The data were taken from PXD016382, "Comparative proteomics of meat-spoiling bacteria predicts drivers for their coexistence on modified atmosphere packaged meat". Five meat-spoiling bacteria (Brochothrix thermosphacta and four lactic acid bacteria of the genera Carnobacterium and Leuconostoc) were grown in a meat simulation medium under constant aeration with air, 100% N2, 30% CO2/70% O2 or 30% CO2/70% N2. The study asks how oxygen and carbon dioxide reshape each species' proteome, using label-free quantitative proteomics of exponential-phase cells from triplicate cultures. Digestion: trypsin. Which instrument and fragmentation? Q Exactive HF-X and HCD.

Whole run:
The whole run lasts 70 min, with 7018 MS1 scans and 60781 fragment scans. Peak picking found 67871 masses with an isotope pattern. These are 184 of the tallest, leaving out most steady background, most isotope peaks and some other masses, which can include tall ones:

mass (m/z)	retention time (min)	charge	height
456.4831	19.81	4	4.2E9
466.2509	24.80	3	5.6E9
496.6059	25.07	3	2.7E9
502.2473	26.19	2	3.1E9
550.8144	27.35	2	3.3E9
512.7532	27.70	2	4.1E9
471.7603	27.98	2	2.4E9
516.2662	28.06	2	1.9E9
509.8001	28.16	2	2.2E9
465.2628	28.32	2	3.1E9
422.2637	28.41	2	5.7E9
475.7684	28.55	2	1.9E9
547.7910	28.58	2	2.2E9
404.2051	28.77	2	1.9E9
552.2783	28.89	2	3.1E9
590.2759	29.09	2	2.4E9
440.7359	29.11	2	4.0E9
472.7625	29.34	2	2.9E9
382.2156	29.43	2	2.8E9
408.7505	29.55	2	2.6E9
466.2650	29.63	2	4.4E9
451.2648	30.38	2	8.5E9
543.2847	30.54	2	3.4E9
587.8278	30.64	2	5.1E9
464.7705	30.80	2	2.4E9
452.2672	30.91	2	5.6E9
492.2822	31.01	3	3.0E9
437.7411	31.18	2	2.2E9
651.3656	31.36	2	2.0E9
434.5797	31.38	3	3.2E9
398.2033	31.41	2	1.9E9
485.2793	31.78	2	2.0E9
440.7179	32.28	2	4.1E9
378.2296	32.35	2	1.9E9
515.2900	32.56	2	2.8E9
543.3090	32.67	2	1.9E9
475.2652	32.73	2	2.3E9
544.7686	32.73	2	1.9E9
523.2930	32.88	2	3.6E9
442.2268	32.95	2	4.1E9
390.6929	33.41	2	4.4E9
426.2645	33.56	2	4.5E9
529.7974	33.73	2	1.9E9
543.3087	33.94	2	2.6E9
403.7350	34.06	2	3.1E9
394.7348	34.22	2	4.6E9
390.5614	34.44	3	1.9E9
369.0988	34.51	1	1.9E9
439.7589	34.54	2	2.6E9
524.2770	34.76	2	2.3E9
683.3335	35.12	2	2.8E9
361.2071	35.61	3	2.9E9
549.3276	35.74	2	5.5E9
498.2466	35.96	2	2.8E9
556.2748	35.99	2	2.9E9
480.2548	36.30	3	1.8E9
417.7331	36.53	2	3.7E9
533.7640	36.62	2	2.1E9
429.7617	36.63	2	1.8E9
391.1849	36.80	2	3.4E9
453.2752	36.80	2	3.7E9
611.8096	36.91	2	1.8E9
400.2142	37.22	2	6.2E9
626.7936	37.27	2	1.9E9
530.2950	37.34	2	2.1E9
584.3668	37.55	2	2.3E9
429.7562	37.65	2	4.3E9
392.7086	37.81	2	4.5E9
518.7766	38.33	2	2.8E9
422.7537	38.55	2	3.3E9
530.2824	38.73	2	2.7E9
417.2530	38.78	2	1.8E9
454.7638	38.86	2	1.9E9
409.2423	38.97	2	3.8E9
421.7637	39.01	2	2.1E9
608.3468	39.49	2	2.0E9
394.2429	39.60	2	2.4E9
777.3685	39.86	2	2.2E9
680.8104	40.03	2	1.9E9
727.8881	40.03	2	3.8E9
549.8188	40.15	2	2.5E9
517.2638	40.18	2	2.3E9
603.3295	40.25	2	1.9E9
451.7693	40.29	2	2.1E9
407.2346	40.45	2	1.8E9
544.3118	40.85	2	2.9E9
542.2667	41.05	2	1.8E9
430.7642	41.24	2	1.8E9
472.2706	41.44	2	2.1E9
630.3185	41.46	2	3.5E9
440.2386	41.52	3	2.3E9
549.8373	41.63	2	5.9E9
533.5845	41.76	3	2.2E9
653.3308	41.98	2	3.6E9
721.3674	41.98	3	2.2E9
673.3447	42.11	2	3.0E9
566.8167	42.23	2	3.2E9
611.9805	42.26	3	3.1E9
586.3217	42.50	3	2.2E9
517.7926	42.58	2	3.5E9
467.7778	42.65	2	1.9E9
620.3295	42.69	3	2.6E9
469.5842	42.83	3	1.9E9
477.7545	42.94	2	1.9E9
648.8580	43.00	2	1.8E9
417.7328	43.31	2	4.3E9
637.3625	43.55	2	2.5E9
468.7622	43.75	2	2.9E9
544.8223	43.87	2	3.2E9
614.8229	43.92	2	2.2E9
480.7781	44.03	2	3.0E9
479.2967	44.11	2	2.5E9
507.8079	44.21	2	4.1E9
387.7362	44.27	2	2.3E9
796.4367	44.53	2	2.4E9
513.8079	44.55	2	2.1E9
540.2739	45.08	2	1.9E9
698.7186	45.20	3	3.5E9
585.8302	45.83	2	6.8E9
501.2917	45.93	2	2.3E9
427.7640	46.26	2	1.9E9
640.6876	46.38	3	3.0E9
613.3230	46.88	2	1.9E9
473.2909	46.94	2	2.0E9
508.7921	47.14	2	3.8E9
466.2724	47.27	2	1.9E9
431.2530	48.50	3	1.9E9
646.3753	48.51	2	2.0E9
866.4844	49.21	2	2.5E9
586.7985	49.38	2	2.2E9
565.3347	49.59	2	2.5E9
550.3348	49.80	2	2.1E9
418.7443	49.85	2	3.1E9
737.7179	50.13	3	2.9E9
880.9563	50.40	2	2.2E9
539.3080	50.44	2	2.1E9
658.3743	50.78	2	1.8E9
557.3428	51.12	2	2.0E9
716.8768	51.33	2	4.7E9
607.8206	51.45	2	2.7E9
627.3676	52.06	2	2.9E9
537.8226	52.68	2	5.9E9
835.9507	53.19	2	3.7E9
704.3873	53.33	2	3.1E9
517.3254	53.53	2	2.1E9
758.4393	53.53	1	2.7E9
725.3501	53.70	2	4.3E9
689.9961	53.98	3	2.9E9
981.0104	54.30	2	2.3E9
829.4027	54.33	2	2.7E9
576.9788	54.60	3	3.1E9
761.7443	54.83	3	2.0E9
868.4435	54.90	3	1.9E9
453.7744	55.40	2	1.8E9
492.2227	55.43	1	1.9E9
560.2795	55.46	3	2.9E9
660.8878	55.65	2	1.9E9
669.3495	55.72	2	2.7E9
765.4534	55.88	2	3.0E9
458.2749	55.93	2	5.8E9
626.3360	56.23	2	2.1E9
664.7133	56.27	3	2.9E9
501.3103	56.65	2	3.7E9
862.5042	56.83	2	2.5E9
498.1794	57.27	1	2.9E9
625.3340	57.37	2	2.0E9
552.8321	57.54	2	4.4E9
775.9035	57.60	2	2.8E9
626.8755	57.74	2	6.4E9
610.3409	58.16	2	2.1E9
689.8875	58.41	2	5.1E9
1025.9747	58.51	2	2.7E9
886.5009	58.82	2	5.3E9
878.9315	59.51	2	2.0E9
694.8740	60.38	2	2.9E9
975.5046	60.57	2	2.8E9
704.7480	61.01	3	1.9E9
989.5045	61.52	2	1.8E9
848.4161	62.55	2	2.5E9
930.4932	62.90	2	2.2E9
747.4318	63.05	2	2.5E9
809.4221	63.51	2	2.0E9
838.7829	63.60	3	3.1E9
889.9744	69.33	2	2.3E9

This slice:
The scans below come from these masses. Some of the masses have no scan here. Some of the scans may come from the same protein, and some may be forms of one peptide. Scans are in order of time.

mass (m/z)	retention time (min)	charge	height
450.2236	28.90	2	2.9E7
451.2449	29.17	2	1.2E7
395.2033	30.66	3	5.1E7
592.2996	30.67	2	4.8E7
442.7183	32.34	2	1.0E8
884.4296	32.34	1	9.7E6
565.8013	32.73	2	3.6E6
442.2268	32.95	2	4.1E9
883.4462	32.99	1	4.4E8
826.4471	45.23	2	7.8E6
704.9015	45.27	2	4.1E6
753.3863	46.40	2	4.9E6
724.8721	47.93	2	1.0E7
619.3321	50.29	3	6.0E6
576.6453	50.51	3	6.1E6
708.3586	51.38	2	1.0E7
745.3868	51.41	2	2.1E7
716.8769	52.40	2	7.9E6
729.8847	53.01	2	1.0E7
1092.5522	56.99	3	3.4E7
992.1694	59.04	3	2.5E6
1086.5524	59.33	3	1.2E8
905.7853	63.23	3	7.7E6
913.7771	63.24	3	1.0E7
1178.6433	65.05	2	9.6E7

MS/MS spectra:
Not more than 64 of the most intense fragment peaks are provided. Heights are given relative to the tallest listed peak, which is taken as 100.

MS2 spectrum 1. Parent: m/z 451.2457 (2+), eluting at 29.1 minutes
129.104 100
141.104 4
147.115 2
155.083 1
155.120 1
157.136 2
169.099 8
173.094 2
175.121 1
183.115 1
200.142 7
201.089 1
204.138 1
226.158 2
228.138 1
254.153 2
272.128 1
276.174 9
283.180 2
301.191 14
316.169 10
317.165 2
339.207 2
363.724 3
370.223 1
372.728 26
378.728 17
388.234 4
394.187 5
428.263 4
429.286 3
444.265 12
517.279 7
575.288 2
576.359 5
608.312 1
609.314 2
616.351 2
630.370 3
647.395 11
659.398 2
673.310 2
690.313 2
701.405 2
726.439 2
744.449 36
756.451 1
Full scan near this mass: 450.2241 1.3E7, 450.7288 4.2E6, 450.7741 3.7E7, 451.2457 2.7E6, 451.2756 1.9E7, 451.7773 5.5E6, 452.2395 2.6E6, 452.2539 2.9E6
Possible sequences:
- EAAIEAAAR: 70%
- something unlisted: 30%
Protein: Zinc-dependent alcohol dehydrogenase family protein (KII88_01880, A0AB35FY11), if the peptide is right
Ions assigned: y5+ = 517.279, y4+ = 388.234, y6+ = 630.370, y7+ = 701.405, a2+ = 173.094, y1+ = 175.121, y4-H2O+ = 370.223, b2+ = 201.089, b3+ = 272.128

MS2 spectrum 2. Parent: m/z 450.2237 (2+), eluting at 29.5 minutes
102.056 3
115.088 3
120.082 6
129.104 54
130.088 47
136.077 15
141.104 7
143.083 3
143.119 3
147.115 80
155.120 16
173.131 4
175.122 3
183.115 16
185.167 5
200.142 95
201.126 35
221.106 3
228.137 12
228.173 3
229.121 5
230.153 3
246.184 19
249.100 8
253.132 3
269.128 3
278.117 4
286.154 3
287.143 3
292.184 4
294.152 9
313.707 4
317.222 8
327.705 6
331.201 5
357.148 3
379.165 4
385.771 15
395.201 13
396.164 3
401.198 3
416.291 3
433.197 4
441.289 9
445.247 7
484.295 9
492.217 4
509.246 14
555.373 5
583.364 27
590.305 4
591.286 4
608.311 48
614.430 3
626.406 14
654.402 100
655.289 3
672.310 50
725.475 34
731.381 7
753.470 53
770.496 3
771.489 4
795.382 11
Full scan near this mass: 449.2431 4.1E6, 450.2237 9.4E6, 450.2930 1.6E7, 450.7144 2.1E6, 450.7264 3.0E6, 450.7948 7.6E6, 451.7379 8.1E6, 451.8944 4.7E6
Possible sequences:
- NIYNTM[+15.9949]K: 99%
Protein: Zinc-dependent alcohol dehydrogenase family protein (KII88_01880, A0AB35FY11)
Ions assigned: a2+ = 200.142, y1+ = 147.115, y1-H2O+ = 129.104, y5+ = 672.310, y5-CH4SO+ = 608.311, y1-NH3+ = 130.088, immonium Y = 136.077, y4+ = 509.246, y3+ = 395.201, b2+ = 228.137, y2+ = 294.152, y4-CH4SO+ = 445.247, y3-CH4SO+ = 331.201, y4-NH3+ = 492.217, YNT internal = 379.165, y2-CH4SO+ = 230.153, y5-NH3+ = 655.289
Likely also present: ERVVVAVK [z=2] - y2+ = 246.184, b2+ = 286.154, y3+ = 317.222, y4+ = 416.291, b4+ = 484.295, b5+ = 583.364, y6+ = 614.430, b6+ = 654.402, b7+ = 753.470

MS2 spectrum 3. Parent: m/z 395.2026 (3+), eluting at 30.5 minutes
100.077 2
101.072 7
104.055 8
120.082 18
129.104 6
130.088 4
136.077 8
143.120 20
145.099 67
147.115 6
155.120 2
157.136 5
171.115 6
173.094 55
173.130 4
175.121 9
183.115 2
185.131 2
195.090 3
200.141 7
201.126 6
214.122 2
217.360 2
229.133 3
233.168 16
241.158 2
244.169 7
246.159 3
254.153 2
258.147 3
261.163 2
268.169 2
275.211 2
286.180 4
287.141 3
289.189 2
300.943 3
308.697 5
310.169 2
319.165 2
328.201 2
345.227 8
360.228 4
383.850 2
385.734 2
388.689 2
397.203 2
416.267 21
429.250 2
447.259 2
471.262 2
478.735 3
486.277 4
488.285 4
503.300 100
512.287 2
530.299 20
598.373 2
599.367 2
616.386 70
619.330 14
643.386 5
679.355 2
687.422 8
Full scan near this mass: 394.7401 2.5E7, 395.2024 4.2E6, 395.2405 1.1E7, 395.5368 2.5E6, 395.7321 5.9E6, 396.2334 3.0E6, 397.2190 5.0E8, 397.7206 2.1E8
Possible sequences:
- NIYNTMKGDK: 90%
Protein: Zinc-dependent alcohol dehydrogenase family protein (KII88_01880, A0AB35FY11)
Ions assigned: immonium M = 104.055, immonium Y = 136.077, a2+ = 200.141, y1-H2O+ = 129.104, y1+ = 147.115, y1-NH3+ = 130.088, y8++ = 478.735, y4-H2O+ = 429.250, y6+ = 679.355, y3+ = 319.165, y4+ = 447.259, y7-NH3++ = 388.689, y7++ = 397.203
Likely also present: TAISAVAR [z=2] - b2+ = 173.094, y1+ = 175.121, y2+ = 246.159, b3+ = 286.180, y3+ = 345.227, y4+ = 416.267, y5+ = 503.300, y6+ = 616.386, y7+ = 687.422

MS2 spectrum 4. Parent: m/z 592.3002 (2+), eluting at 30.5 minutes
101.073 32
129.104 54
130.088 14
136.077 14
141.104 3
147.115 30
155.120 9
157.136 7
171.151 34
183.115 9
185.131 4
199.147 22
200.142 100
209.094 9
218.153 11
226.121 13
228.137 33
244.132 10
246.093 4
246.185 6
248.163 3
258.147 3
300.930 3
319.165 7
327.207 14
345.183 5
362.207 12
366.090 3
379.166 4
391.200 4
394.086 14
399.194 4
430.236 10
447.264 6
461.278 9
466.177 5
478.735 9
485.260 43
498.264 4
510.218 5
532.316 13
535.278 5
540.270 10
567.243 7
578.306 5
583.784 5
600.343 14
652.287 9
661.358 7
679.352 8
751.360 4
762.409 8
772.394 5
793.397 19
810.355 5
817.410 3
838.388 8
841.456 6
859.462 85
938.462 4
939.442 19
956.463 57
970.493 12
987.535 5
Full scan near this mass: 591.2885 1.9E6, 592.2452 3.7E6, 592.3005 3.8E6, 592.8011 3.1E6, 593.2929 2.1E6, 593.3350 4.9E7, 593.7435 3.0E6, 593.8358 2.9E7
The same neutral mass as scan 3, in a different charge state and at about the same time. The peaks in common include that scan's y1+, y3+, y4+, y6+ and y8++.
Possible sequences:
- NIYNTMKGDK: 99%
Protein: Zinc-dependent alcohol dehydrogenase family protein (KII88_01880, A0AB35FY11)
Ions assigned: a2+ = 200.142, y8+ = 956.463, y1-H2O+ = 129.104, b2+ = 228.137, y1+ = 147.115, y8-NH3+ = 939.442, y7+ = 793.397, y1-NH3+ = 130.088, immonium Y = 136.077, y4-NH3+ = 430.236, y2-H2O+ = 244.132, y8++ = 478.735, y6+ = 679.352, y3+ = 319.165, y4+ = 447.264, y5+ = 578.306, p-NH3++ = 583.784, y9++ = 535.278, YNT internal = 379.166, b3+ = 391.200
Likely also present: DKTSVGMMDAK [z=2] - y2+ = 218.153, b3+ = 345.183, y6+ = 652.287, y7+ = 751.360, y8+ = 838.388

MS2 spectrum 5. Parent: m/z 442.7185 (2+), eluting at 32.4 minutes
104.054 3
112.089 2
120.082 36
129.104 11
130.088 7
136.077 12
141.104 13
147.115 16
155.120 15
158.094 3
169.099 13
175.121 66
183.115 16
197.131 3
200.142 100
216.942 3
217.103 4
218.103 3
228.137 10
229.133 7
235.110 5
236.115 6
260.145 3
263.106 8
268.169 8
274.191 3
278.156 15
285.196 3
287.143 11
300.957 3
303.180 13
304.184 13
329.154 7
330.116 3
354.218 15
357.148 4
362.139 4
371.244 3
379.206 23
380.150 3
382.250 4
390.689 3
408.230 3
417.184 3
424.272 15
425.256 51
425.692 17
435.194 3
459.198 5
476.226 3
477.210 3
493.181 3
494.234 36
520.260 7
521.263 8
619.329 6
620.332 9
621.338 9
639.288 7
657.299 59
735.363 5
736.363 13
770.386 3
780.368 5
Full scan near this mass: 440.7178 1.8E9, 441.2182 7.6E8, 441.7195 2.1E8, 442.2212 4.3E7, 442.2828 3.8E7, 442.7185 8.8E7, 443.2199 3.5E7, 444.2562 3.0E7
Relative to scan 2, the neutral mass is about 15.01 Da lighter. Recurring here: scan 2's b2+ and y1+. Moved by the same mass: scan 2's y4+ to 494.234, y5+ to 657.299.
Possible sequences:
- NIYN[+0.9840]TMK: 99%
Protein: Zinc-dependent alcohol dehydrogenase family protein (KII88_01880, A0AB35FY11)
Ions assigned: a2+ = 200.142, y5+ = 657.299, y4+ = 494.234, y3+ = 379.206, y1+ = 147.115, y2+ = 278.156, immonium Y = 136.077, y1-H2O+ = 129.104, b2+ = 228.137, y5-H2O+ = 639.288, y5++ = 329.154, y1-NH3+ = 130.088, YN[+0.9840]T-H2O internal = 362.139, y6+ = 770.386, YN[+0.9840]T internal = 380.150, immonium M = 104.054, y4-H2O+ = 476.226, y4-NH3+ = 477.210, y2-H2O+ = 260.145

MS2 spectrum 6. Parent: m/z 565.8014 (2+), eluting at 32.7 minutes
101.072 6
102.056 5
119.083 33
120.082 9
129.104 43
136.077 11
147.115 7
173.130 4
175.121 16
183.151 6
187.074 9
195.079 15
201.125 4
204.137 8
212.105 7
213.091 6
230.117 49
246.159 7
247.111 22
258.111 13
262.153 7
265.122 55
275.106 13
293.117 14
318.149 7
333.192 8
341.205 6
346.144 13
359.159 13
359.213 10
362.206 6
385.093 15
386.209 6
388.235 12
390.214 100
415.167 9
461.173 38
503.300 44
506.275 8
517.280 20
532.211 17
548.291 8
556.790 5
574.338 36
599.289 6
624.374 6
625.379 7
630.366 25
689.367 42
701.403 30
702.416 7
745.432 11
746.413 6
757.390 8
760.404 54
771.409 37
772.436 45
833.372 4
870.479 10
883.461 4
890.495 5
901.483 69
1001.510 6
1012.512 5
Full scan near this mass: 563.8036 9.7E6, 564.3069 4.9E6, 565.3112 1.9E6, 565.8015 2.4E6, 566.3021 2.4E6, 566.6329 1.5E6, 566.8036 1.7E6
Possible sequences:
- TQEAAIEAAAR: 99%
Protein: Zinc-dependent alcohol dehydrogenase family protein (KII88_01880, A0AB35FY11)
Ions assigned: y9+ = 901.483, b2+ = 230.117, y8+ = 772.436, y7+ = 701.403, y6+ = 630.366, y5+ = 517.280, y1+ = 175.121, b3+ = 359.159, y4+ = 388.235, y10-H2O++ = 506.275, y2+ = 246.159, b2-H2O+ = 212.105, b2-NH3+ = 213.091, immonium Q = 101.072, p-H2O++ = 556.790, y10-NH3+ = 1012.512, immonium E = 102.056

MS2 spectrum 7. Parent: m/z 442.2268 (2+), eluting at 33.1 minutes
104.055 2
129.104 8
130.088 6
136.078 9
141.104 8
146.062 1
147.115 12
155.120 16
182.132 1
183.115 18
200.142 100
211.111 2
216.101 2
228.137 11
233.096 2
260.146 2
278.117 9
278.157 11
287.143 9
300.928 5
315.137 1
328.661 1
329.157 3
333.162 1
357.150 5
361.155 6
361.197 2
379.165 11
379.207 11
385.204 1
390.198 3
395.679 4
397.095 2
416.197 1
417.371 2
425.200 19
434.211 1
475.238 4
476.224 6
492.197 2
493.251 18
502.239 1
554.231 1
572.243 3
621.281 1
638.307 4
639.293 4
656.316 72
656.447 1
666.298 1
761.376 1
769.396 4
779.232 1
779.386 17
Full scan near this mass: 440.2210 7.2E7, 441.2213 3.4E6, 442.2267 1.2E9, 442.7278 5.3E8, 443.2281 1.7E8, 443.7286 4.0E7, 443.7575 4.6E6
Relative to scan 5, this peptide measures about 0.98 Da lighter. Shared peaks include scan 5's b2+, y1+, y2+ and y3+. Shifted by that mass, divided by the ion's charge: that scan's y4+ to 493.251, y5+ to 656.316, y5++ to 328.661, y6+ to 769.396.
Possible sequences:
- NIYNTMK: 99%
Protein: Zinc-dependent alcohol dehydrogenase family protein (KII88_01880, A0AB35FY11)
Ions assigned: a2+ = 200.142, y5+ = 656.316, y4+ = 493.251, y1+ = 147.115, YNT internal = 379.165, y2+ = 278.157, y3+ = 379.207, b2+ = 228.137, YN internal = 278.117, immonium Y = 136.078, y1-H2O+ = 129.104, y1-NH3+ = 130.088, YNT-H2O internal = 361.155, y4-NH3+ = 476.224, y6+ = 769.396, y5-H2O+ = 638.307, y4-H2O+ = 475.238, y5-NH3+ = 639.293, NT internal = 216.101, y2-H2O+ = 260.146, immonium M = 104.055, b2-NH3+ = 211.111, y3-H2O+ = 361.197, TM internal = 233.096, y5++ = 328.661, y6++ = 385.204

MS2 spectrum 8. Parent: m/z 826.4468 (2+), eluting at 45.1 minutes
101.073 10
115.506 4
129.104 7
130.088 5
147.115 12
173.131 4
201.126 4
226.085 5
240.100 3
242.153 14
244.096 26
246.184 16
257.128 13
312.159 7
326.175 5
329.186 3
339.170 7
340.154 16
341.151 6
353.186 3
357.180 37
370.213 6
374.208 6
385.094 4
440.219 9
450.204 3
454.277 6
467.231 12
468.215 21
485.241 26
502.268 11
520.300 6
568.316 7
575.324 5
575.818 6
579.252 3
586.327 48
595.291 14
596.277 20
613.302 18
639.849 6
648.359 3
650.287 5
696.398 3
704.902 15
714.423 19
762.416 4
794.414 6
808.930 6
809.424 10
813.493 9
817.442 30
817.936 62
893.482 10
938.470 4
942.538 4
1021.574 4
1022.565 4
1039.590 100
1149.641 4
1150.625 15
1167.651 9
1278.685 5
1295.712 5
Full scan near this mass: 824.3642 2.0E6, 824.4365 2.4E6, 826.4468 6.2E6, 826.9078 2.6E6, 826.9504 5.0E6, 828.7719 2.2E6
Possible sequences:
- QDLQQPEVKPNEVK: 99%
Protein: Zinc-dependent alcohol dehydrogenase family protein (KII88_01880, A0AB35FY11)
Ions assigned: y9+ = 1039.590, p-NH3++ = 817.936, y5+ = 586.327, b3+ = 357.180, p-H2O++ = 817.442, b2+ = 244.096, b4+ = 485.241, b4-NH3+ = 468.215, b5-NH3+ = 596.277, y6+ = 714.423, b5+ = 613.302, b3-NH3+ = 340.154, y2+ = 246.184, y10-NH3+ = 1150.625, y12++ = 704.902, b5-H2O+ = 595.291, LQ internal = 242.153, QQ internal = 257.128, y1+ = 147.115, b4-H2O+ = 467.231, a1+ = 101.073, y10+ = 1167.651, PNEV internal = 440.219, y7+ = 813.493, y5-H2O+ = 568.316, b3-H2O+ = 339.170, y1-H2O+ = 129.104, y10-NH3++ = 575.818, y9++ = 520.300, LQQ internal = 370.213, PNE internal = 341.151, y11-NH3++ = 639.849, PEV internal = 326.175, y11+ = 1295.712, y10-H2O++ = 575.324, y11-NH3+ = 1278.685, y1-NH3+ = 130.088, b2-H2O+ = 226.085, y9-H2O+ = 1021.574, y10-H2O+ = 1149.641, y9-NH3+ = 1022.565, y8+ = 942.538, y13++ = 762.416, b8+ = 938.470, y11++ = 648.359, a3+ = 329.186

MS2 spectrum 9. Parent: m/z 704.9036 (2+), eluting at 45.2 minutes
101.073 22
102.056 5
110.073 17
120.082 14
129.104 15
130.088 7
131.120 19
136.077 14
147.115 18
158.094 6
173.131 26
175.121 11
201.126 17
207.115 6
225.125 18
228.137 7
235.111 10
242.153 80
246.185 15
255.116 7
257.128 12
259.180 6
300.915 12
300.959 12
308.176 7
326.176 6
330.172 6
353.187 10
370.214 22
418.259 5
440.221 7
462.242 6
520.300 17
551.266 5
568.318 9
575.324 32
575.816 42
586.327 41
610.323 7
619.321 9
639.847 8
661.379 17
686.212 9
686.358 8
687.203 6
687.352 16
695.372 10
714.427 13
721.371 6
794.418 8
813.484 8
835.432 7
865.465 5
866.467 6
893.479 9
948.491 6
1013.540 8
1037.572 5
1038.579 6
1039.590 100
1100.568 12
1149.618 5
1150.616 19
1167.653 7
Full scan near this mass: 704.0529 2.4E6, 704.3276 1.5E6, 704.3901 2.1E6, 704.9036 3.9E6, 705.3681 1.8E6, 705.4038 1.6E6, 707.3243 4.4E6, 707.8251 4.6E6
Relative to scan 8, the neutral mass is about 243.09 Da lighter. Shared peaks include that scan's y1+, y2+, y5+, y6+, y9+, y9++ and y10+. Shifted by that mass: that scan's b4+ to 242.153 (b2+ here), b5+ to 370.214 (b3+ here).
Possible sequences:
- LQQPEVKPNEVK: 99%
Protein: Zinc-dependent alcohol dehydrogenase family protein (KII88_01880, A0AB35FY11)
Ions assigned: y9+ = 1039.590, b2+ = 242.153, y10-NH3++ = 575.816, y5+ = 586.327, y10-H2O++ = 575.324, immonium Q = 101.073, b3+ = 370.214, y10-NH3+ = 1150.616, y1+ = 147.115, b2-NH3+ = 225.125, y9++ = 520.300, y1-H2O+ = 129.104, y2+ = 246.185, y6+ = 714.427, QQ internal = 257.128, b3-NH3+ = 353.187, y5-H2O+ = 568.318, y11-NH3++ = 639.847, PNEV internal = 440.221, y10+ = 1167.653, y1-NH3+ = 130.088, PEV internal = 326.176, immonium E = 102.056

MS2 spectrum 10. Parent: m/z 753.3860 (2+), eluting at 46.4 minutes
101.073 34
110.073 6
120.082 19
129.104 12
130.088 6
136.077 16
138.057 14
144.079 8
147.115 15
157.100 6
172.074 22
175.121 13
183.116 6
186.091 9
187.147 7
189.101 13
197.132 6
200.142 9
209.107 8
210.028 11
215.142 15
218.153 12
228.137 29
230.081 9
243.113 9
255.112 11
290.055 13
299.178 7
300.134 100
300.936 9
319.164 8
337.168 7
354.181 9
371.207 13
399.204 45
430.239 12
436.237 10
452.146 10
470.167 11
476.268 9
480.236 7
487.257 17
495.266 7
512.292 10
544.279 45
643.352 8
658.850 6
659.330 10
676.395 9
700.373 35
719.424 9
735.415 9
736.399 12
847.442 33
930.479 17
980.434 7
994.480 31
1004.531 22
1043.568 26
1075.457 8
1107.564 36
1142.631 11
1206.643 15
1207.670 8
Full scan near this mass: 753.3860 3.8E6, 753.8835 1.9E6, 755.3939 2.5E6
Possible sequences:
- [+57.0215]-GGQVLM[+15.9949]FGVGGPDAK: 75%
- something unlisted: 25%
Protein: Zinc-dependent alcohol dehydrogenase family protein (KII88_01880, A0AB35FY11), if the peptide is right
Ions assigned: b3+ = 300.134, b4+ = 399.204, y6+ = 544.279, y11+ = 1107.564, y8+ = 700.373, immonium Q = 101.073, y9+ = 847.442, y10+ = 994.480, QV internal = 228.137, y11-CH4SO+ = 1043.568, b2+ = 172.074, immonium F = 120.082, y5+ = 487.257, y10-CH4SO+ = 930.479, y12+ = 1206.643, y1+ = 147.115, a4+ = 371.207, y2+ = 218.153, y1-H2O+ = 129.104, y4+ = 430.239, y12-CH4SO+ = 1142.631, b6+ = 659.330, b5+ = 512.292, y2-H2O+ = 200.142, GQ internal = 186.091, y7+ = 643.352, a2+ = 144.079, b5-NH3+ = 495.266, y13-H2O++ = 658.850, GV internal = 157.100, y1-NH3+ = 130.088

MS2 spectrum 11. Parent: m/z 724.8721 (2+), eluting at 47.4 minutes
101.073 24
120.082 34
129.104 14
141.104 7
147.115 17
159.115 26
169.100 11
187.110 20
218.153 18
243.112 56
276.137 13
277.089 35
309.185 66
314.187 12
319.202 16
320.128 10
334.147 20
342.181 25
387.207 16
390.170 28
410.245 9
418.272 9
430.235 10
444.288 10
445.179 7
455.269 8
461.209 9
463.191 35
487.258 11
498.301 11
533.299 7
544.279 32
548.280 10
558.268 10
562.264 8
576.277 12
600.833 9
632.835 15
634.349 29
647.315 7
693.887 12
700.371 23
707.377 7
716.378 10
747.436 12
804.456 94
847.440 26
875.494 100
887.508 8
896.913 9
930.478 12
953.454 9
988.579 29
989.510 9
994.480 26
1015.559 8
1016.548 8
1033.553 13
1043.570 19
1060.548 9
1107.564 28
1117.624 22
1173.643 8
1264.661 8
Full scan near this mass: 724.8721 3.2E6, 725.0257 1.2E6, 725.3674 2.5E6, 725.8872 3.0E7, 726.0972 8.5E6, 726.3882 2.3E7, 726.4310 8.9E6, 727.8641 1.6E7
Possible sequences:
- GGQVLM[+15.9949]FGVGGPDAK: 99%
Protein: Zinc-dependent alcohol dehydrogenase family protein (KII88_01880, A0AB35FY11)
Ions assigned: b3+ = 243.112, immonium F = 120.082, y6+ = 544.279, y11+ = 1107.564, y9+ = 847.440, y10+ = 994.480, b4+ = 342.181, immonium Q = 101.073, y8+ = 700.371, y11-CH4SO+ = 1043.570, y2+ = 218.153, y1+ = 147.115, y1-H2O+ = 129.104, a4+ = 314.187, y10-CH4SO+ = 930.478, y5+ = 487.258, y4+ = 430.235, b5+ = 455.269

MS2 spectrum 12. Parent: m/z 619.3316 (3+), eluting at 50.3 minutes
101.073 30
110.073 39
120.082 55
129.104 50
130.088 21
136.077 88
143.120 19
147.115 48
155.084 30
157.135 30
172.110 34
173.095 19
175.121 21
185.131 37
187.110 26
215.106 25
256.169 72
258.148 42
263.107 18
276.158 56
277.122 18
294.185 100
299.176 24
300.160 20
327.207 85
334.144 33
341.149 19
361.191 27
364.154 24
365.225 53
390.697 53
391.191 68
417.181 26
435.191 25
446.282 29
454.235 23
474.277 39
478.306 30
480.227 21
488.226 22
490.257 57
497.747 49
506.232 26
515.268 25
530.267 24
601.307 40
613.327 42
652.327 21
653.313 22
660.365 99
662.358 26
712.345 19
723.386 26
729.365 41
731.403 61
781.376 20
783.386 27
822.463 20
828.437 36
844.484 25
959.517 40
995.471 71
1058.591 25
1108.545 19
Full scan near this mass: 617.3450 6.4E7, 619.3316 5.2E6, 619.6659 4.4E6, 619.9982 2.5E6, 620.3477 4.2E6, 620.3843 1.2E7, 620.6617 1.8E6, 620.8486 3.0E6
Possible sequences:
- QAYGIHQVDLAGIVDEK: 99%
Protein: Zinc-dependent alcohol dehydrogenase family protein (KII88_01880, A0AB35FY11)
Ions assigned: y6+ = 660.365, immonium Y = 136.077, b9-NH3+ = 995.471, b7-NH3++ = 391.191, y7+ = 731.403, y4+ = 490.257, y2+ = 276.158, b7-H2O++ = 390.697, y1-H2O+ = 129.104, b9-H2O++ = 497.747, y1+ = 147.115, y2-H2O+ = 258.148, p-H2O+++ = 613.327, y9+ = 959.517, immonium H = 110.073, LA internal = 185.131, a2+ = 172.110, LA-CO internal = 157.135, a1+ = 101.073, y12++ = 662.358, VD-CO internal = 187.110, VD internal = 215.106, b5-H2O+ = 515.268, y10+ = 1058.591, y8+ = 844.484, b6-NH3+ = 653.313, HQVD internal = 480.227, y1-NH3+ = 130.088, b6-H2O+ = 652.327, b7-NH3+ = 781.376, DLA internal = 300.160

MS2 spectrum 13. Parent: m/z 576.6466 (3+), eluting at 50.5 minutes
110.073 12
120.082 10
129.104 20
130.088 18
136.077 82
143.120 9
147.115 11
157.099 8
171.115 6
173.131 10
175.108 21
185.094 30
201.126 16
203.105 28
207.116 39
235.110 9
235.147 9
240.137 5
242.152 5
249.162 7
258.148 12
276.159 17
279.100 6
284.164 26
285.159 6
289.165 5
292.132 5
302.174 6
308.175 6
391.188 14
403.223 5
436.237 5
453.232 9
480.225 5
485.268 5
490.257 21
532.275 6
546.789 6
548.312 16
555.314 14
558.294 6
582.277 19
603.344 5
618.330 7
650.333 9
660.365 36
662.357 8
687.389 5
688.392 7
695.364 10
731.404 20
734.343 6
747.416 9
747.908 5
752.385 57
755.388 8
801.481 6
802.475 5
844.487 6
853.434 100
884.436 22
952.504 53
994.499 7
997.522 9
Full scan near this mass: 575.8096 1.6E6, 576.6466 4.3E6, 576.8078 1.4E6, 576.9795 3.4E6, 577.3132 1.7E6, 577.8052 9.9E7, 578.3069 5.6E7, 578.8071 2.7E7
Against scan 12, this peptide measures about 128.05 Da lighter. Recurring here: that scan's y1+, y2+, y4+, y6+, y7+, y8+ and y12++.
Possible sequences:
- AYGIHQVDLAGIVDEK: 99%
Protein: Zinc-dependent alcohol dehydrogenase family protein (KII88_01880, A0AB35FY11)
Ions assigned: immonium Y = 136.077, b7-NH3+ = 752.385, a2+ = 207.116, y6+ = 660.365, b8+ = 884.436, y4+ = 490.257, y7+ = 731.404, y1-H2O+ = 129.104, y1-NH3+ = 130.088, y2+ = 276.159, y3+ = 391.188, y2-H2O+ = 258.148, immonium H = 110.073, y1+ = 147.115, y14++ = 747.416, b9+ = 997.522, b2+ = 235.110, GI-CO internal = 143.120, y12++ = 662.357, GIH internal = 308.175, y8+ = 844.487, y5++ = 302.174, GI internal = 171.115, y5+ = 603.344, GIHQ internal = 436.237, LAG internal = 242.152, HQVD internal = 480.225, b3+ = 292.132

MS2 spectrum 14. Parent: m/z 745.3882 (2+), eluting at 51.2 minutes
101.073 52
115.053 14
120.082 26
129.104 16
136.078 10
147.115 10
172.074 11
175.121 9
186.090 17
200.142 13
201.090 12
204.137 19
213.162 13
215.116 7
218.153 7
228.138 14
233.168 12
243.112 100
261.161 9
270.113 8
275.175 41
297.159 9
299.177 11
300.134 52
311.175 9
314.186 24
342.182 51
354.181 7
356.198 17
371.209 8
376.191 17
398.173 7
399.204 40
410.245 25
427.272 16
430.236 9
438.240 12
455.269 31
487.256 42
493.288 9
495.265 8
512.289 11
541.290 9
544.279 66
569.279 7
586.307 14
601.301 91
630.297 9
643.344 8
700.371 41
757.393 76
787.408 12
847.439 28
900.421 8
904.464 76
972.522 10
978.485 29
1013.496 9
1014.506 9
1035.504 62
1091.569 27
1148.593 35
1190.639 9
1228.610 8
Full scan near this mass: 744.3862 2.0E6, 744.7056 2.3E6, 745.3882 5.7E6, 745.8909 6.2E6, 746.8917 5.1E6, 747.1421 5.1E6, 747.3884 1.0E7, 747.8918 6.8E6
Relative to scan 11, this peptide measures about 41.03 Da heavier. Shared peaks include scan 11's b3+, b4+, b5+, y1+ and y2+. Moved by the same mass: that scan's y10+ to 1035.504, y11+ to 1148.593.
Possible sequences:
- GGQVLMFGVGGPD[+57.0215]AK: 60%
- something unlisted: 40%
Protein: Zinc-dependent alcohol dehydrogenase family protein (KII88_01880, A0AB35FY11), if the peptide is right
Ions assigned: b3+ = 243.112, y6+ = 601.301, y9+ = 904.464, y8+ = 757.393, y5+ = 544.279, y10+ = 1035.504, immonium Q = 101.073, b4+ = 342.182, y4+ = 487.256, y7+ = 700.371, y11+ = 1148.593, b5+ = 455.269, immonium F = 120.082, a4+ = 314.186, GQ internal = 186.090, a5+ = 427.272, y1-H2O+ = 129.104, b2+ = 115.053, b6+ = 586.307, QV internal = 228.138, VL internal = 213.162, y2-H2O+ = 200.142, b5-NH3+ = 438.240, y1+ = 147.115, VGGP internal = 311.175, PD[+57.0215] internal = 270.113, b6-NH3+ = 569.279, a3+ = 215.116, GPD[+57.0215]A internal = 398.173, y2+ = 218.153

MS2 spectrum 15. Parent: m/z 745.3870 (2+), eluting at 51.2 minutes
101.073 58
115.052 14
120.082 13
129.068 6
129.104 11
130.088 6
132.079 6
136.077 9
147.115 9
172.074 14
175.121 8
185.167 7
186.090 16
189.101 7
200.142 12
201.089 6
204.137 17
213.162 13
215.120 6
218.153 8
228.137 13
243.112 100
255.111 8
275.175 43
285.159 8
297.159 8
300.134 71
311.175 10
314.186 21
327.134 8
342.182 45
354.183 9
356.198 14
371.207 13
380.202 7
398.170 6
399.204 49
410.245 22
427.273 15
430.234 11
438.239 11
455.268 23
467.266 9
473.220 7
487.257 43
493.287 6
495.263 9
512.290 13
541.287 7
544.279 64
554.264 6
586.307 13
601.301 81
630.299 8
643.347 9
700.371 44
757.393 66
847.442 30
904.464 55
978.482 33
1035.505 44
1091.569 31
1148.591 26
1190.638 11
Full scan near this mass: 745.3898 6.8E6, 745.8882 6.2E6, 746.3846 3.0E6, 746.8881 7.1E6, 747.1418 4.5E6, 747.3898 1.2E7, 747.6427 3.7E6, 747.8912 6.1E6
Against scan 11, the neutral mass is about 41.03 Da heavier. Shared peaks include that scan's y1+, y2+, y4+, y5+, y6+, y8+ and y9+.
Possible sequences:
- [+57.0215]-GGQVLMFGVGGPDAK: 55%
- GGQVLMFGVGGPD[+57.0215]AK: 10%
- something unlisted: 35%
Protein: Zinc-dependent alcohol dehydrogenase family protein (KII88_01880, A0AB35FY11), if the peptide is right
Ions assigned, assuming the first: b3+ = 300.134, y6+ = 544.279, immonium Q = 101.073, b4+ = 399.204, y8+ = 700.371, y5+ = 487.257, y10+ = 978.482, y11+ = 1091.569, y9+ = 847.442, b1+ = 115.052, b2+ = 172.074, immonium F = 120.082, b5+ = 512.290, a4+ = 371.207, y2-H2O+ = 200.142, y1-H2O+ = 129.104, y4+ = 430.234, y12+ = 1190.638, VGGP internal = 311.175, b5-NH3+ = 495.263, y7+ = 643.347, y1+ = 147.115, y2+ = 218.153, GGPD internal = 327.134, GQV internal = 285.159, y1-NH3+ = 130.088

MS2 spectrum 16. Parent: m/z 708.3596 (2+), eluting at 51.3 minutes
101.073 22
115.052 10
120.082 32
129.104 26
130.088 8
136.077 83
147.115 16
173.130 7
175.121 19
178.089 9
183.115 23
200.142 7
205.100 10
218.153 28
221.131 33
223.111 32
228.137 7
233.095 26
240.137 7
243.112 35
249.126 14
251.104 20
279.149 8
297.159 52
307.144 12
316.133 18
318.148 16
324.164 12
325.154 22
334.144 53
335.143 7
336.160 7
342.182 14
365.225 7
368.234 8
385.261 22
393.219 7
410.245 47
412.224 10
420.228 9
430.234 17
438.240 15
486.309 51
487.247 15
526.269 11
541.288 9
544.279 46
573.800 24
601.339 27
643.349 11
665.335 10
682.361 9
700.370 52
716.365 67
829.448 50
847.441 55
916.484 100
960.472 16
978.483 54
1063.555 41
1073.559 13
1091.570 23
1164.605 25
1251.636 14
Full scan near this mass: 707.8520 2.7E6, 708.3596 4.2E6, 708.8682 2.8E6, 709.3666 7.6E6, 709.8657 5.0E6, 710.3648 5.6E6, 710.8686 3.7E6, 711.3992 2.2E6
Possible sequences:
- GGQ[-17.0265]VLMFGVGGPDAK: 35%
- something unlisted: 65%
Protein: Zinc-dependent alcohol dehydrogenase family protein (KII88_01880, A0AB35FY11), if the peptide is right
Ions assigned: y9+ = 847.441, y10+ = 978.483, a4+ = 297.159, y8+ = 700.370, a5+ = 410.245, y6+ = 544.279, immonium F = 120.082, y2+ = 218.153, y1-H2O+ = 129.104, y11+ = 1091.570, b4+ = 325.154, y4+ = 430.234, y1+ = 147.115, y10-H2O+ = 960.472, b5+ = 438.240, y11-H2O+ = 1073.559, b4-H2O+ = 307.144, y7+ = 643.349, y6-H2O+ = 526.269, y4-H2O+ = 412.224, b2+ = 115.052, b5-H2O+ = 420.228, y8-H2O+ = 682.361, y1-NH3+ = 130.088, y2-H2O+ = 200.142

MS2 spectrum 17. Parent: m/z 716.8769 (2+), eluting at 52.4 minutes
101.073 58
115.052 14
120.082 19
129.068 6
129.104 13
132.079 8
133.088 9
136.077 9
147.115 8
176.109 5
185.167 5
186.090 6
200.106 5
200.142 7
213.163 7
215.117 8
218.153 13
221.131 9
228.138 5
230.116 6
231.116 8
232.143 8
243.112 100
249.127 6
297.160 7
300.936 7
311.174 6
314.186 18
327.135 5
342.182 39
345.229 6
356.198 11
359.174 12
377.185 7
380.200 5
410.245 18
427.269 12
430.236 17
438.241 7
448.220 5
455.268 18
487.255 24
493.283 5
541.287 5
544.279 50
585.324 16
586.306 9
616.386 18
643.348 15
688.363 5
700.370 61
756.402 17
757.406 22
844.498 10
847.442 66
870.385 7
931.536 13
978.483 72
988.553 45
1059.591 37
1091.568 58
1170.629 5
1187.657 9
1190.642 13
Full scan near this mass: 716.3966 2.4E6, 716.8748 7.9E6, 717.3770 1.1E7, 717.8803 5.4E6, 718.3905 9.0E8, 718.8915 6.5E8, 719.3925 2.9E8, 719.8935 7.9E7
Compared with scan 11, the neutral mass is about 15.99 Da lighter. The peaks in common include scan 11's b5+, y1+, y2+, y4+, y5+, y6+, y8+ and y9+. Moved by the same mass: that scan's y10+ to 978.483, y11+ to 1091.568.
Possible sequences:
- GGQVLMFGVGGPDAK: 99%
Protein: Zinc-dependent alcohol dehydrogenase family protein (KII88_01880, A0AB35FY11)
Ions assigned: b3+ = 243.112, y10+ = 978.483, y9+ = 847.442, y8+ = 700.370, y11+ = 1091.568, immonium Q = 101.073, y6+ = 544.279, b4+ = 342.182, y5+ = 487.255, immonium F = 120.082, a4+ = 314.186, b5+ = 455.268, y4+ = 430.236, y7+ = 643.348, b2+ = 115.052, y12+ = 1190.642, y2+ = 218.153, y1-H2O+ = 129.104, a5+ = 427.269, b6+ = 586.306, y1+ = 147.115, a3+ = 215.117, b5-NH3+ = 438.241, VL internal = 213.163, y2-H2O+ = 200.142, GQ internal = 186.090, VGGP internal = 311.174, VL-CO internal = 185.167, QV internal = 228.138, y14++ = 688.363, GGPD internal = 327.135

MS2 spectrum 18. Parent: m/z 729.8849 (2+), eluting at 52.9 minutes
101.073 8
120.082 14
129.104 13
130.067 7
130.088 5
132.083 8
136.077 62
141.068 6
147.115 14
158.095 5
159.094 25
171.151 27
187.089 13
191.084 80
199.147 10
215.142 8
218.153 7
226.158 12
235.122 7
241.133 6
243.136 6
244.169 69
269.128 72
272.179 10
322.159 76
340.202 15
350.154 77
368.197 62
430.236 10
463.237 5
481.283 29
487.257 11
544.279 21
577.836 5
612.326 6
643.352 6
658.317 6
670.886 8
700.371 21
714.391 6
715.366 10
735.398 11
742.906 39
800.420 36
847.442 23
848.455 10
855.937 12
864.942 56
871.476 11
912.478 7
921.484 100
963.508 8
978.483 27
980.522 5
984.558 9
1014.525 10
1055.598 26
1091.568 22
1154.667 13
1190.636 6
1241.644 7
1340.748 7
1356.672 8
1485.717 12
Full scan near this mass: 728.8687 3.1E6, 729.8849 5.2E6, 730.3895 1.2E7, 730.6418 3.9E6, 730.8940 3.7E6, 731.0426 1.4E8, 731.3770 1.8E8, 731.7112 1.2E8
Relative to scan 17, this peptide measures about 26.02 Da heavier. Shared peaks include scan 17's y5+, y6+, y7+, y8+, y9+, y10+, y11+ and y12+. Shifted by that mass: that scan's b2+ to 141.068, b3+ to 269.128, b4+ to 368.197, b5+ to 481.283, b6+ to 612.326.
Possible sequences:
- [+26.0157]-GGQVLMFGVGGPDAK: 90%
Protein: Zinc-dependent alcohol dehydrogenase family protein (KII88_01880, A0AB35FY11)
Ions assigned: b3+ = 269.128, b4+ = 368.197, b5+ = 481.283, y10+ = 978.483, y9+ = 847.442, y11+ = 1091.568, y8+ = 700.371, y6+ = 544.279, a4+ = 340.202, immonium F = 120.082, y1+ = 147.115, y1-H2O+ = 129.104, y5+ = 487.257, y4+ = 430.236, immonium Q = 101.073, y2+ = 218.153, y12+ = 1190.636, a3+ = 241.133, y7+ = 643.352, b2+ = 141.068, b6+ = 612.326, y1-NH3+ = 130.088

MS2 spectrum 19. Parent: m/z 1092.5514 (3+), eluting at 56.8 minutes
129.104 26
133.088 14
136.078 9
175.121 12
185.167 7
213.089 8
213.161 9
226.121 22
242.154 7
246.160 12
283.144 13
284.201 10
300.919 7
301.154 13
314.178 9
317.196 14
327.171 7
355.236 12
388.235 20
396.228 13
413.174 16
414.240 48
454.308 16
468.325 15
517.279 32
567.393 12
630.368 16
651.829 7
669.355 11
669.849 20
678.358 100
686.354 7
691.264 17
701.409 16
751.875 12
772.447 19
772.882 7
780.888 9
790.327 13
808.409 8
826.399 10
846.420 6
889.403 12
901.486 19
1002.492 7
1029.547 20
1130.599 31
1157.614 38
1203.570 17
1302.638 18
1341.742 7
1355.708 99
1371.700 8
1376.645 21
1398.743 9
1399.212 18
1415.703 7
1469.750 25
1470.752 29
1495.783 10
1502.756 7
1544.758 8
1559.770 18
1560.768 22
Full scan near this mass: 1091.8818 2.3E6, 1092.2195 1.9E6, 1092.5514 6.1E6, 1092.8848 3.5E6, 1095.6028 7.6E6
Possible sequences:
- GDKIPDAEYDVVIEAVGM[+15.9949]PQTQEAAIEAAAR with an M+2 precursor: 99%
Protein: Zinc-dependent alcohol dehydrogenase family protein (KII88_01880, A0AB35FY11)
Ions assigned: y13++ = 678.358, y13+ = 1355.708, b4+ = 414.240, y5+ = 517.279, y11+ = 1130.599, PQ internal = 226.121, y15+ isotope = 1560.768, y10+ = 1029.547, y4+ = 388.235, y13-NH3++ = 669.849, y9+ = 901.486, y8+ = 772.447, y15+ = 1559.770, b12+ = 1302.638, PDAEYD internal = 691.264, b11+ = 1203.570, y7+ = 701.409, PDAE internal = 413.174, y6+ = 630.368, y3+ = 317.196, b4-H2O+ = 396.228, b3+ = 301.154, b3-H2O+ = 283.144, y14++ = 751.875, y2+ = 246.160, y1+ = 175.121, y13-H2O++ = 669.355, b8+ = 826.399, immonium Y = 136.078, DVV internal = 314.178, VI internal = 213.161, PD internal = 213.089, b15++ = 808.409, b14+ = 1544.758, b12++ = 651.829, y14+ = 1502.756, b14++ = 772.882, VI-CO internal = 185.167, PQT internal = 327.171

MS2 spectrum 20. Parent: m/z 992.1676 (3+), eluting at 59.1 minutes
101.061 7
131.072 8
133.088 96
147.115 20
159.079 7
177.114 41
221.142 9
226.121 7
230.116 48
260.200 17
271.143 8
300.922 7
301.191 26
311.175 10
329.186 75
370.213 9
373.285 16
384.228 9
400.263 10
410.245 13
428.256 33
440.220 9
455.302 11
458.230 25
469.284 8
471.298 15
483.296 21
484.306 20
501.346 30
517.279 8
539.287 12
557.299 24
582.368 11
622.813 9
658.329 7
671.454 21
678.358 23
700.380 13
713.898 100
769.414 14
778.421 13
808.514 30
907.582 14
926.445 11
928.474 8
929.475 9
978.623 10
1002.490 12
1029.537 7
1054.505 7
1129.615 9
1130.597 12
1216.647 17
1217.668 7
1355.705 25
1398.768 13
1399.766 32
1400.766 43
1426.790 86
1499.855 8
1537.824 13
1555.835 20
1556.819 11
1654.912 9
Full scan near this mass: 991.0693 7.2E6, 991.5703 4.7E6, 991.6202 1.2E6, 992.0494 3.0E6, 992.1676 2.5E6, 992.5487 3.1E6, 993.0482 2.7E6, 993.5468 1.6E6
Possible sequences:
- IPDAEYDVVIEAVGM[+15.9949]PQTQEAAIEAAAR with an M+1 precursor: 60%
- something unlisted: 40%
Protein: Zinc-dependent alcohol dehydrogenase family protein (KII88_01880, A0AB35FY11), if the peptide is right
Ions assigned: y13+ = 1355.705, y13++ = 678.358, b9+ = 1002.490, y11+ = 1130.597, y5+ = 517.279, y10+ = 1029.537

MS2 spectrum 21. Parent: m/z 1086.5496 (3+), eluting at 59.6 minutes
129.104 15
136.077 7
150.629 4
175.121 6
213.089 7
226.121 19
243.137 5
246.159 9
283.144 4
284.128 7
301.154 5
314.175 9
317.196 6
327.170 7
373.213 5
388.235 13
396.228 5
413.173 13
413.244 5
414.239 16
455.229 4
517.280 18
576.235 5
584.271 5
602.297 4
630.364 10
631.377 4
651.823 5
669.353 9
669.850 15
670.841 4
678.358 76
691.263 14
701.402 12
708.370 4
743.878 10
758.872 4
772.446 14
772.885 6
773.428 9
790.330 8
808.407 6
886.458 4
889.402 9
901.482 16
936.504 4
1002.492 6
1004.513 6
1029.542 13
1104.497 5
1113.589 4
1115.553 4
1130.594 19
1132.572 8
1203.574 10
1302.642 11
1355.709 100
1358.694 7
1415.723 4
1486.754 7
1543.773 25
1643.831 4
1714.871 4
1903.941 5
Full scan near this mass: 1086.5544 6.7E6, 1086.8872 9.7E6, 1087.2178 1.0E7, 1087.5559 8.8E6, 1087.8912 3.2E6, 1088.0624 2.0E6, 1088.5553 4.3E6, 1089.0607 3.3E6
Compared with scan 6, this peptide measures about 2127.04 Da heavier. The peaks in common include scan 6's y1+, y2+, y4+, y5+, y6+, y7+, y8+ and y9+.
Possible sequences:
- GDKIPDAEYDVVIEAVGMPQTQEAAIEAAAR: 99%
Protein: Zinc-dependent alcohol dehydrogenase family protein (KII88_01880, A0AB35FY11)
Ions assigned: y13+ = 1355.709, y13++ = 678.358, y15+ = 1543.773, PQ internal = 226.121, y11+ = 1130.594, y5+ = 517.280, y9+ = 901.482, b4+ = 414.239, y13-NH3++ = 669.850, y8+ = 772.446, PDAEYD internal = 691.263, y10+ = 1029.542, y4+ = 388.235, PDAE internal = 413.173, y7+ = 701.402, b12+ = 1302.642, b11+ = 1203.574, y6+ = 630.364, y14++ = 743.878, y2+ = 246.159, DVV internal = 314.175, y13-H2O++ = 669.353, PD internal = 213.089, b3-NH3+ = 284.128, PQT internal = 327.170, immonium Y = 136.077, y14+ = 1486.754, y1+ = 175.121, b15++ = 808.407, y3+ = 317.196, b14++ = 772.885, PDAEY internal = 576.235, b3+ = 301.154, IE internal = 243.137, b12++ = 651.823, PQTQE internal = 584.271, VIEA internal = 413.244, b4-H2O+ = 396.228, b10+ = 1104.497, b3-H2O+ = 283.144, b13+ = 1415.723, b16+ = 1714.871, b17++ = 886.458, b13++ = 708.370, PQTQ internal = 455.229

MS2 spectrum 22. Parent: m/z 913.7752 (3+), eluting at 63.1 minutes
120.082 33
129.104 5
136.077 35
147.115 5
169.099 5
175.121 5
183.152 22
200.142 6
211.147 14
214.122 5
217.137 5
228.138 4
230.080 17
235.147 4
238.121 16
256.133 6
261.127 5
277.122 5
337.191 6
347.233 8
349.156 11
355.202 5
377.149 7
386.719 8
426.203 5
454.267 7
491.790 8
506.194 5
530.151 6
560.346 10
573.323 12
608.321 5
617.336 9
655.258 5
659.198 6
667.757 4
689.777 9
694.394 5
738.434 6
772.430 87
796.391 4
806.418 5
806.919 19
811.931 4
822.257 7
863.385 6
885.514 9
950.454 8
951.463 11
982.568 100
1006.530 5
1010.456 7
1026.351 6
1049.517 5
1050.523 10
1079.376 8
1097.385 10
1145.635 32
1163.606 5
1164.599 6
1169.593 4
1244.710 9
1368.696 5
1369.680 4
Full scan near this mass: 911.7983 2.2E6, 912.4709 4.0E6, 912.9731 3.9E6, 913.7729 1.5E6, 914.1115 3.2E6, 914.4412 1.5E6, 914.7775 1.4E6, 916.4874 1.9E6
Possible sequences:
- DGGFEEYFTAPASVVYPIPDNVSLK with an aluminium ion in place of three protons (+23.958 Da) (unlocalised): 90%
Protein: Zinc-dependent alcohol dehydrogenase family protein (KII88_01880, A0AB35FY11)
Ions assigned: y9+ = 982.568, y7+ = 772.430, immonium Y = 136.077, immonium F = 120.082, y10+ = 1145.635, PI-CO internal = 183.152, b3+ = 230.080, PAS-H2O internal = 238.121, PI internal = 211.147, y10++ = 573.323, a4+ = 349.156, y5+ = 560.346, y8+ = 885.514, y11+ = 1244.710, PASVVY internal = 617.336, y9++ = 491.790, y7++ = 386.719, y3+ = 347.233, b7+ = 822.257, b4+ = 377.149, b5+ = 530.151, PAS internal = 256.133, b6+ = 659.198, YP internal = 261.127, AP internal = 169.099, y1+ = 147.115, NV internal = 214.122, y1-H2O+ = 129.104, PASV internal = 355.202, PDNV internal = 426.203

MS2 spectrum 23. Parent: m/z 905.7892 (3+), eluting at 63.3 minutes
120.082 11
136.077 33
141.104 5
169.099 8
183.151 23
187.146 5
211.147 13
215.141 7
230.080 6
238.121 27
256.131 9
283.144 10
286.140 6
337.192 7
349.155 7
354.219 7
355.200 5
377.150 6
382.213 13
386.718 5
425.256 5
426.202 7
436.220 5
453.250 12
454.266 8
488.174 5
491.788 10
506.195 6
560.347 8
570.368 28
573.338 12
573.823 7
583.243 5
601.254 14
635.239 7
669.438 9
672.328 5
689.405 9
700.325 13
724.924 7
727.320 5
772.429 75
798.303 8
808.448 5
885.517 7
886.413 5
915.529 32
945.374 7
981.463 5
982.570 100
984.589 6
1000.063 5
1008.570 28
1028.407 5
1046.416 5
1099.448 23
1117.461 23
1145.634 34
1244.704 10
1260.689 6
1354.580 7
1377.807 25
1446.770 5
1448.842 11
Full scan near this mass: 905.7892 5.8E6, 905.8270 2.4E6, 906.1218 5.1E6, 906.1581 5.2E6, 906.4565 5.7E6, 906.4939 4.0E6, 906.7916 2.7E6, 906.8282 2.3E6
Compared with scan 22, the neutral mass is about 23.96 Da lighter. Shared peaks include that scan's y5+, y7+, y7++, y8+, y9+, y9++, y10+ and y11+. Shifted by that mass: that scan's b5+ to 506.195, b6+ to 635.239, b7+ to 798.303.
Possible sequences:
- DGGFEEYFTAPASVVYPIPDNVSLK: 99%
Protein: Zinc-dependent alcohol dehydrogenase family protein (KII88_01880, A0AB35FY11)
Ions assigned: y9+ = 982.570, y7+ = 772.429, y10+ = 1145.634, immonium Y = 136.077, PAS-H2O internal = 238.121, b10+ = 1117.461, b10-H2O+ = 1099.448, PI-CO internal = 183.151, PI internal = 211.147, immonium F = 120.082, y11+ = 1244.704, y9++ = 491.788, PAS internal = 256.131, AP internal = 169.099, b7+ = 798.303, y5+ = 560.347, b6+ = 635.239, b13-H2O+ = 1354.580, b8+ = 945.374, y4-NH3++ = 215.141, PDNV internal = 426.202, a4+ = 349.155, y8+ = 885.517, b3+ = 230.080, b5+ = 506.195, b4+ = 377.150, b9+ = 1046.416, y7++ = 386.718, b9-H2O+ = 1028.407, AP-CO internal = 141.104, PASV internal = 355.200
Likely also present: ADEDGLVWPANVAPFDVHIVPVNIK [z=3] - y5+ = 570.368, b6+ = 601.254, y6+ = 669.438, b7+ = 700.325, y12+ = 1377.807, y13+ = 1448.842

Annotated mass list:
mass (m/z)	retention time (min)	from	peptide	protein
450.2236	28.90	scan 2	NIYNTM[+15.9949]K	Zinc-dependent alcohol dehydrogenase family protein (A0AB35FY11)
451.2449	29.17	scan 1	EAAIEAAAR (uncertain)	Zinc-dependent alcohol dehydrogenase family protein (A0AB35FY11), if the peptide is right
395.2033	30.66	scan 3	NIYNTMKGDK	Zinc-dependent alcohol dehydrogenase family protein (A0AB35FY11)
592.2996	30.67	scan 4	NIYNTMKGDK	Zinc-dependent alcohol dehydrogenase family protein (A0AB35FY11)
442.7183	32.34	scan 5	NIYN[+0.9840]TMK	Zinc-dependent alcohol dehydrogenase family protein (A0AB35FY11)
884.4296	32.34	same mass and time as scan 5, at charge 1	NIYN[+0.9840]TMK	Zinc-dependent alcohol dehydrogenase family protein (A0AB35FY11)
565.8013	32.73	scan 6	TQEAAIEAAAR	Zinc-dependent alcohol dehydrogenase family protein (A0AB35FY11)
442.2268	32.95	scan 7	NIYNTMK	Zinc-dependent alcohol dehydrogenase family protein (A0AB35FY11)
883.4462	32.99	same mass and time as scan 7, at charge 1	NIYNTMK	Zinc-dependent alcohol dehydrogenase family protein (A0AB35FY11)
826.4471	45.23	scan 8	QDLQQPEVKPNEVK	Zinc-dependent alcohol dehydrogenase family protein (A0AB35FY11)
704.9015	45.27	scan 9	LQQPEVKPNEVK	Zinc-dependent alcohol dehydrogenase family protein (A0AB35FY11)
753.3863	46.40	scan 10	[+57.0215]-GGQVLM[+15.9949]FGVGGPDAK (uncertain)	Zinc-dependent alcohol dehydrogenase family protein (A0AB35FY11), if the peptide is right
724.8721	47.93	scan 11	GGQVLM[+15.9949]FGVGGPDAK	Zinc-dependent alcohol dehydrogenase family protein (A0AB35FY11)
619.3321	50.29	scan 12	QAYGIHQVDLAGIVDEK	Zinc-dependent alcohol dehydrogenase family protein (A0AB35FY11)
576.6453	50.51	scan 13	AYGIHQVDLAGIVDEK	Zinc-dependent alcohol dehydrogenase family protein (A0AB35FY11)
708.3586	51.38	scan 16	GGQ[-17.0265]VLMFGVGGPDAK (only a guess)	Zinc-dependent alcohol dehydrogenase family protein (A0AB35FY11), if the peptide is right
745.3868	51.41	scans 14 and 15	GGQVLMFGVGGPD[+57.0215]AK (uncertain)	Zinc-dependent alcohol dehydrogenase family protein (A0AB35FY11), if the peptide is right
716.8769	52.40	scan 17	GGQVLMFGVGGPDAK	Zinc-dependent alcohol dehydrogenase family protein (A0AB35FY11)
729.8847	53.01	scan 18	[+26.0157]-GGQVLMFGVGGPDAK	Zinc-dependent alcohol dehydrogenase family protein (A0AB35FY11)
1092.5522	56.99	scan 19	GDKIPDAEYDVVIEAVGM[+15.9949]PQTQEAAIEAAAR with an M+2 precursor	Zinc-dependent alcohol dehydrogenase family protein (A0AB35FY11)
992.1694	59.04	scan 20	IPDAEYDVVIEAVGM[+15.9949]PQTQEAAIEAAAR with an M+1 precursor (uncertain)	Zinc-dependent alcohol dehydrogenase family protein (A0AB35FY11), if the peptide is right
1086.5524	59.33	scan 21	GDKIPDAEYDVVIEAVGMPQTQEAAIEAAAR	Zinc-dependent alcohol dehydrogenase family protein (A0AB35FY11)
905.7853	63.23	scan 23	DGGFEEYFTAPASVVYPIPDNVSLK	Zinc-dependent alcohol dehydrogenase family protein (A0AB35FY11)
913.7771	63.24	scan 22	DGGFEEYFTAPASVVYPIPDNVSLK with an aluminium ion in place of three protons (+23.958 Da) (unlocalised)	Zinc-dependent alcohol dehydrogenase family protein (A0AB35FY11)
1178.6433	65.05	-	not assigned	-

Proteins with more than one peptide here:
- Scans 2, 3, 4, 5, 6, 7, 8, 9, 11, 12, 13, 17, 18, 19, 21, 22 and 23: 10 peptides of Zinc-dependent alcohol dehydrogenase family protein (KII88_01880, A0AB35FY11). These scans cover residues 15-28, 116-140, 183-199 and 211-263 of its 338 residues. Scans 1, 10, 14, 15, 16 and 20 may belong here too.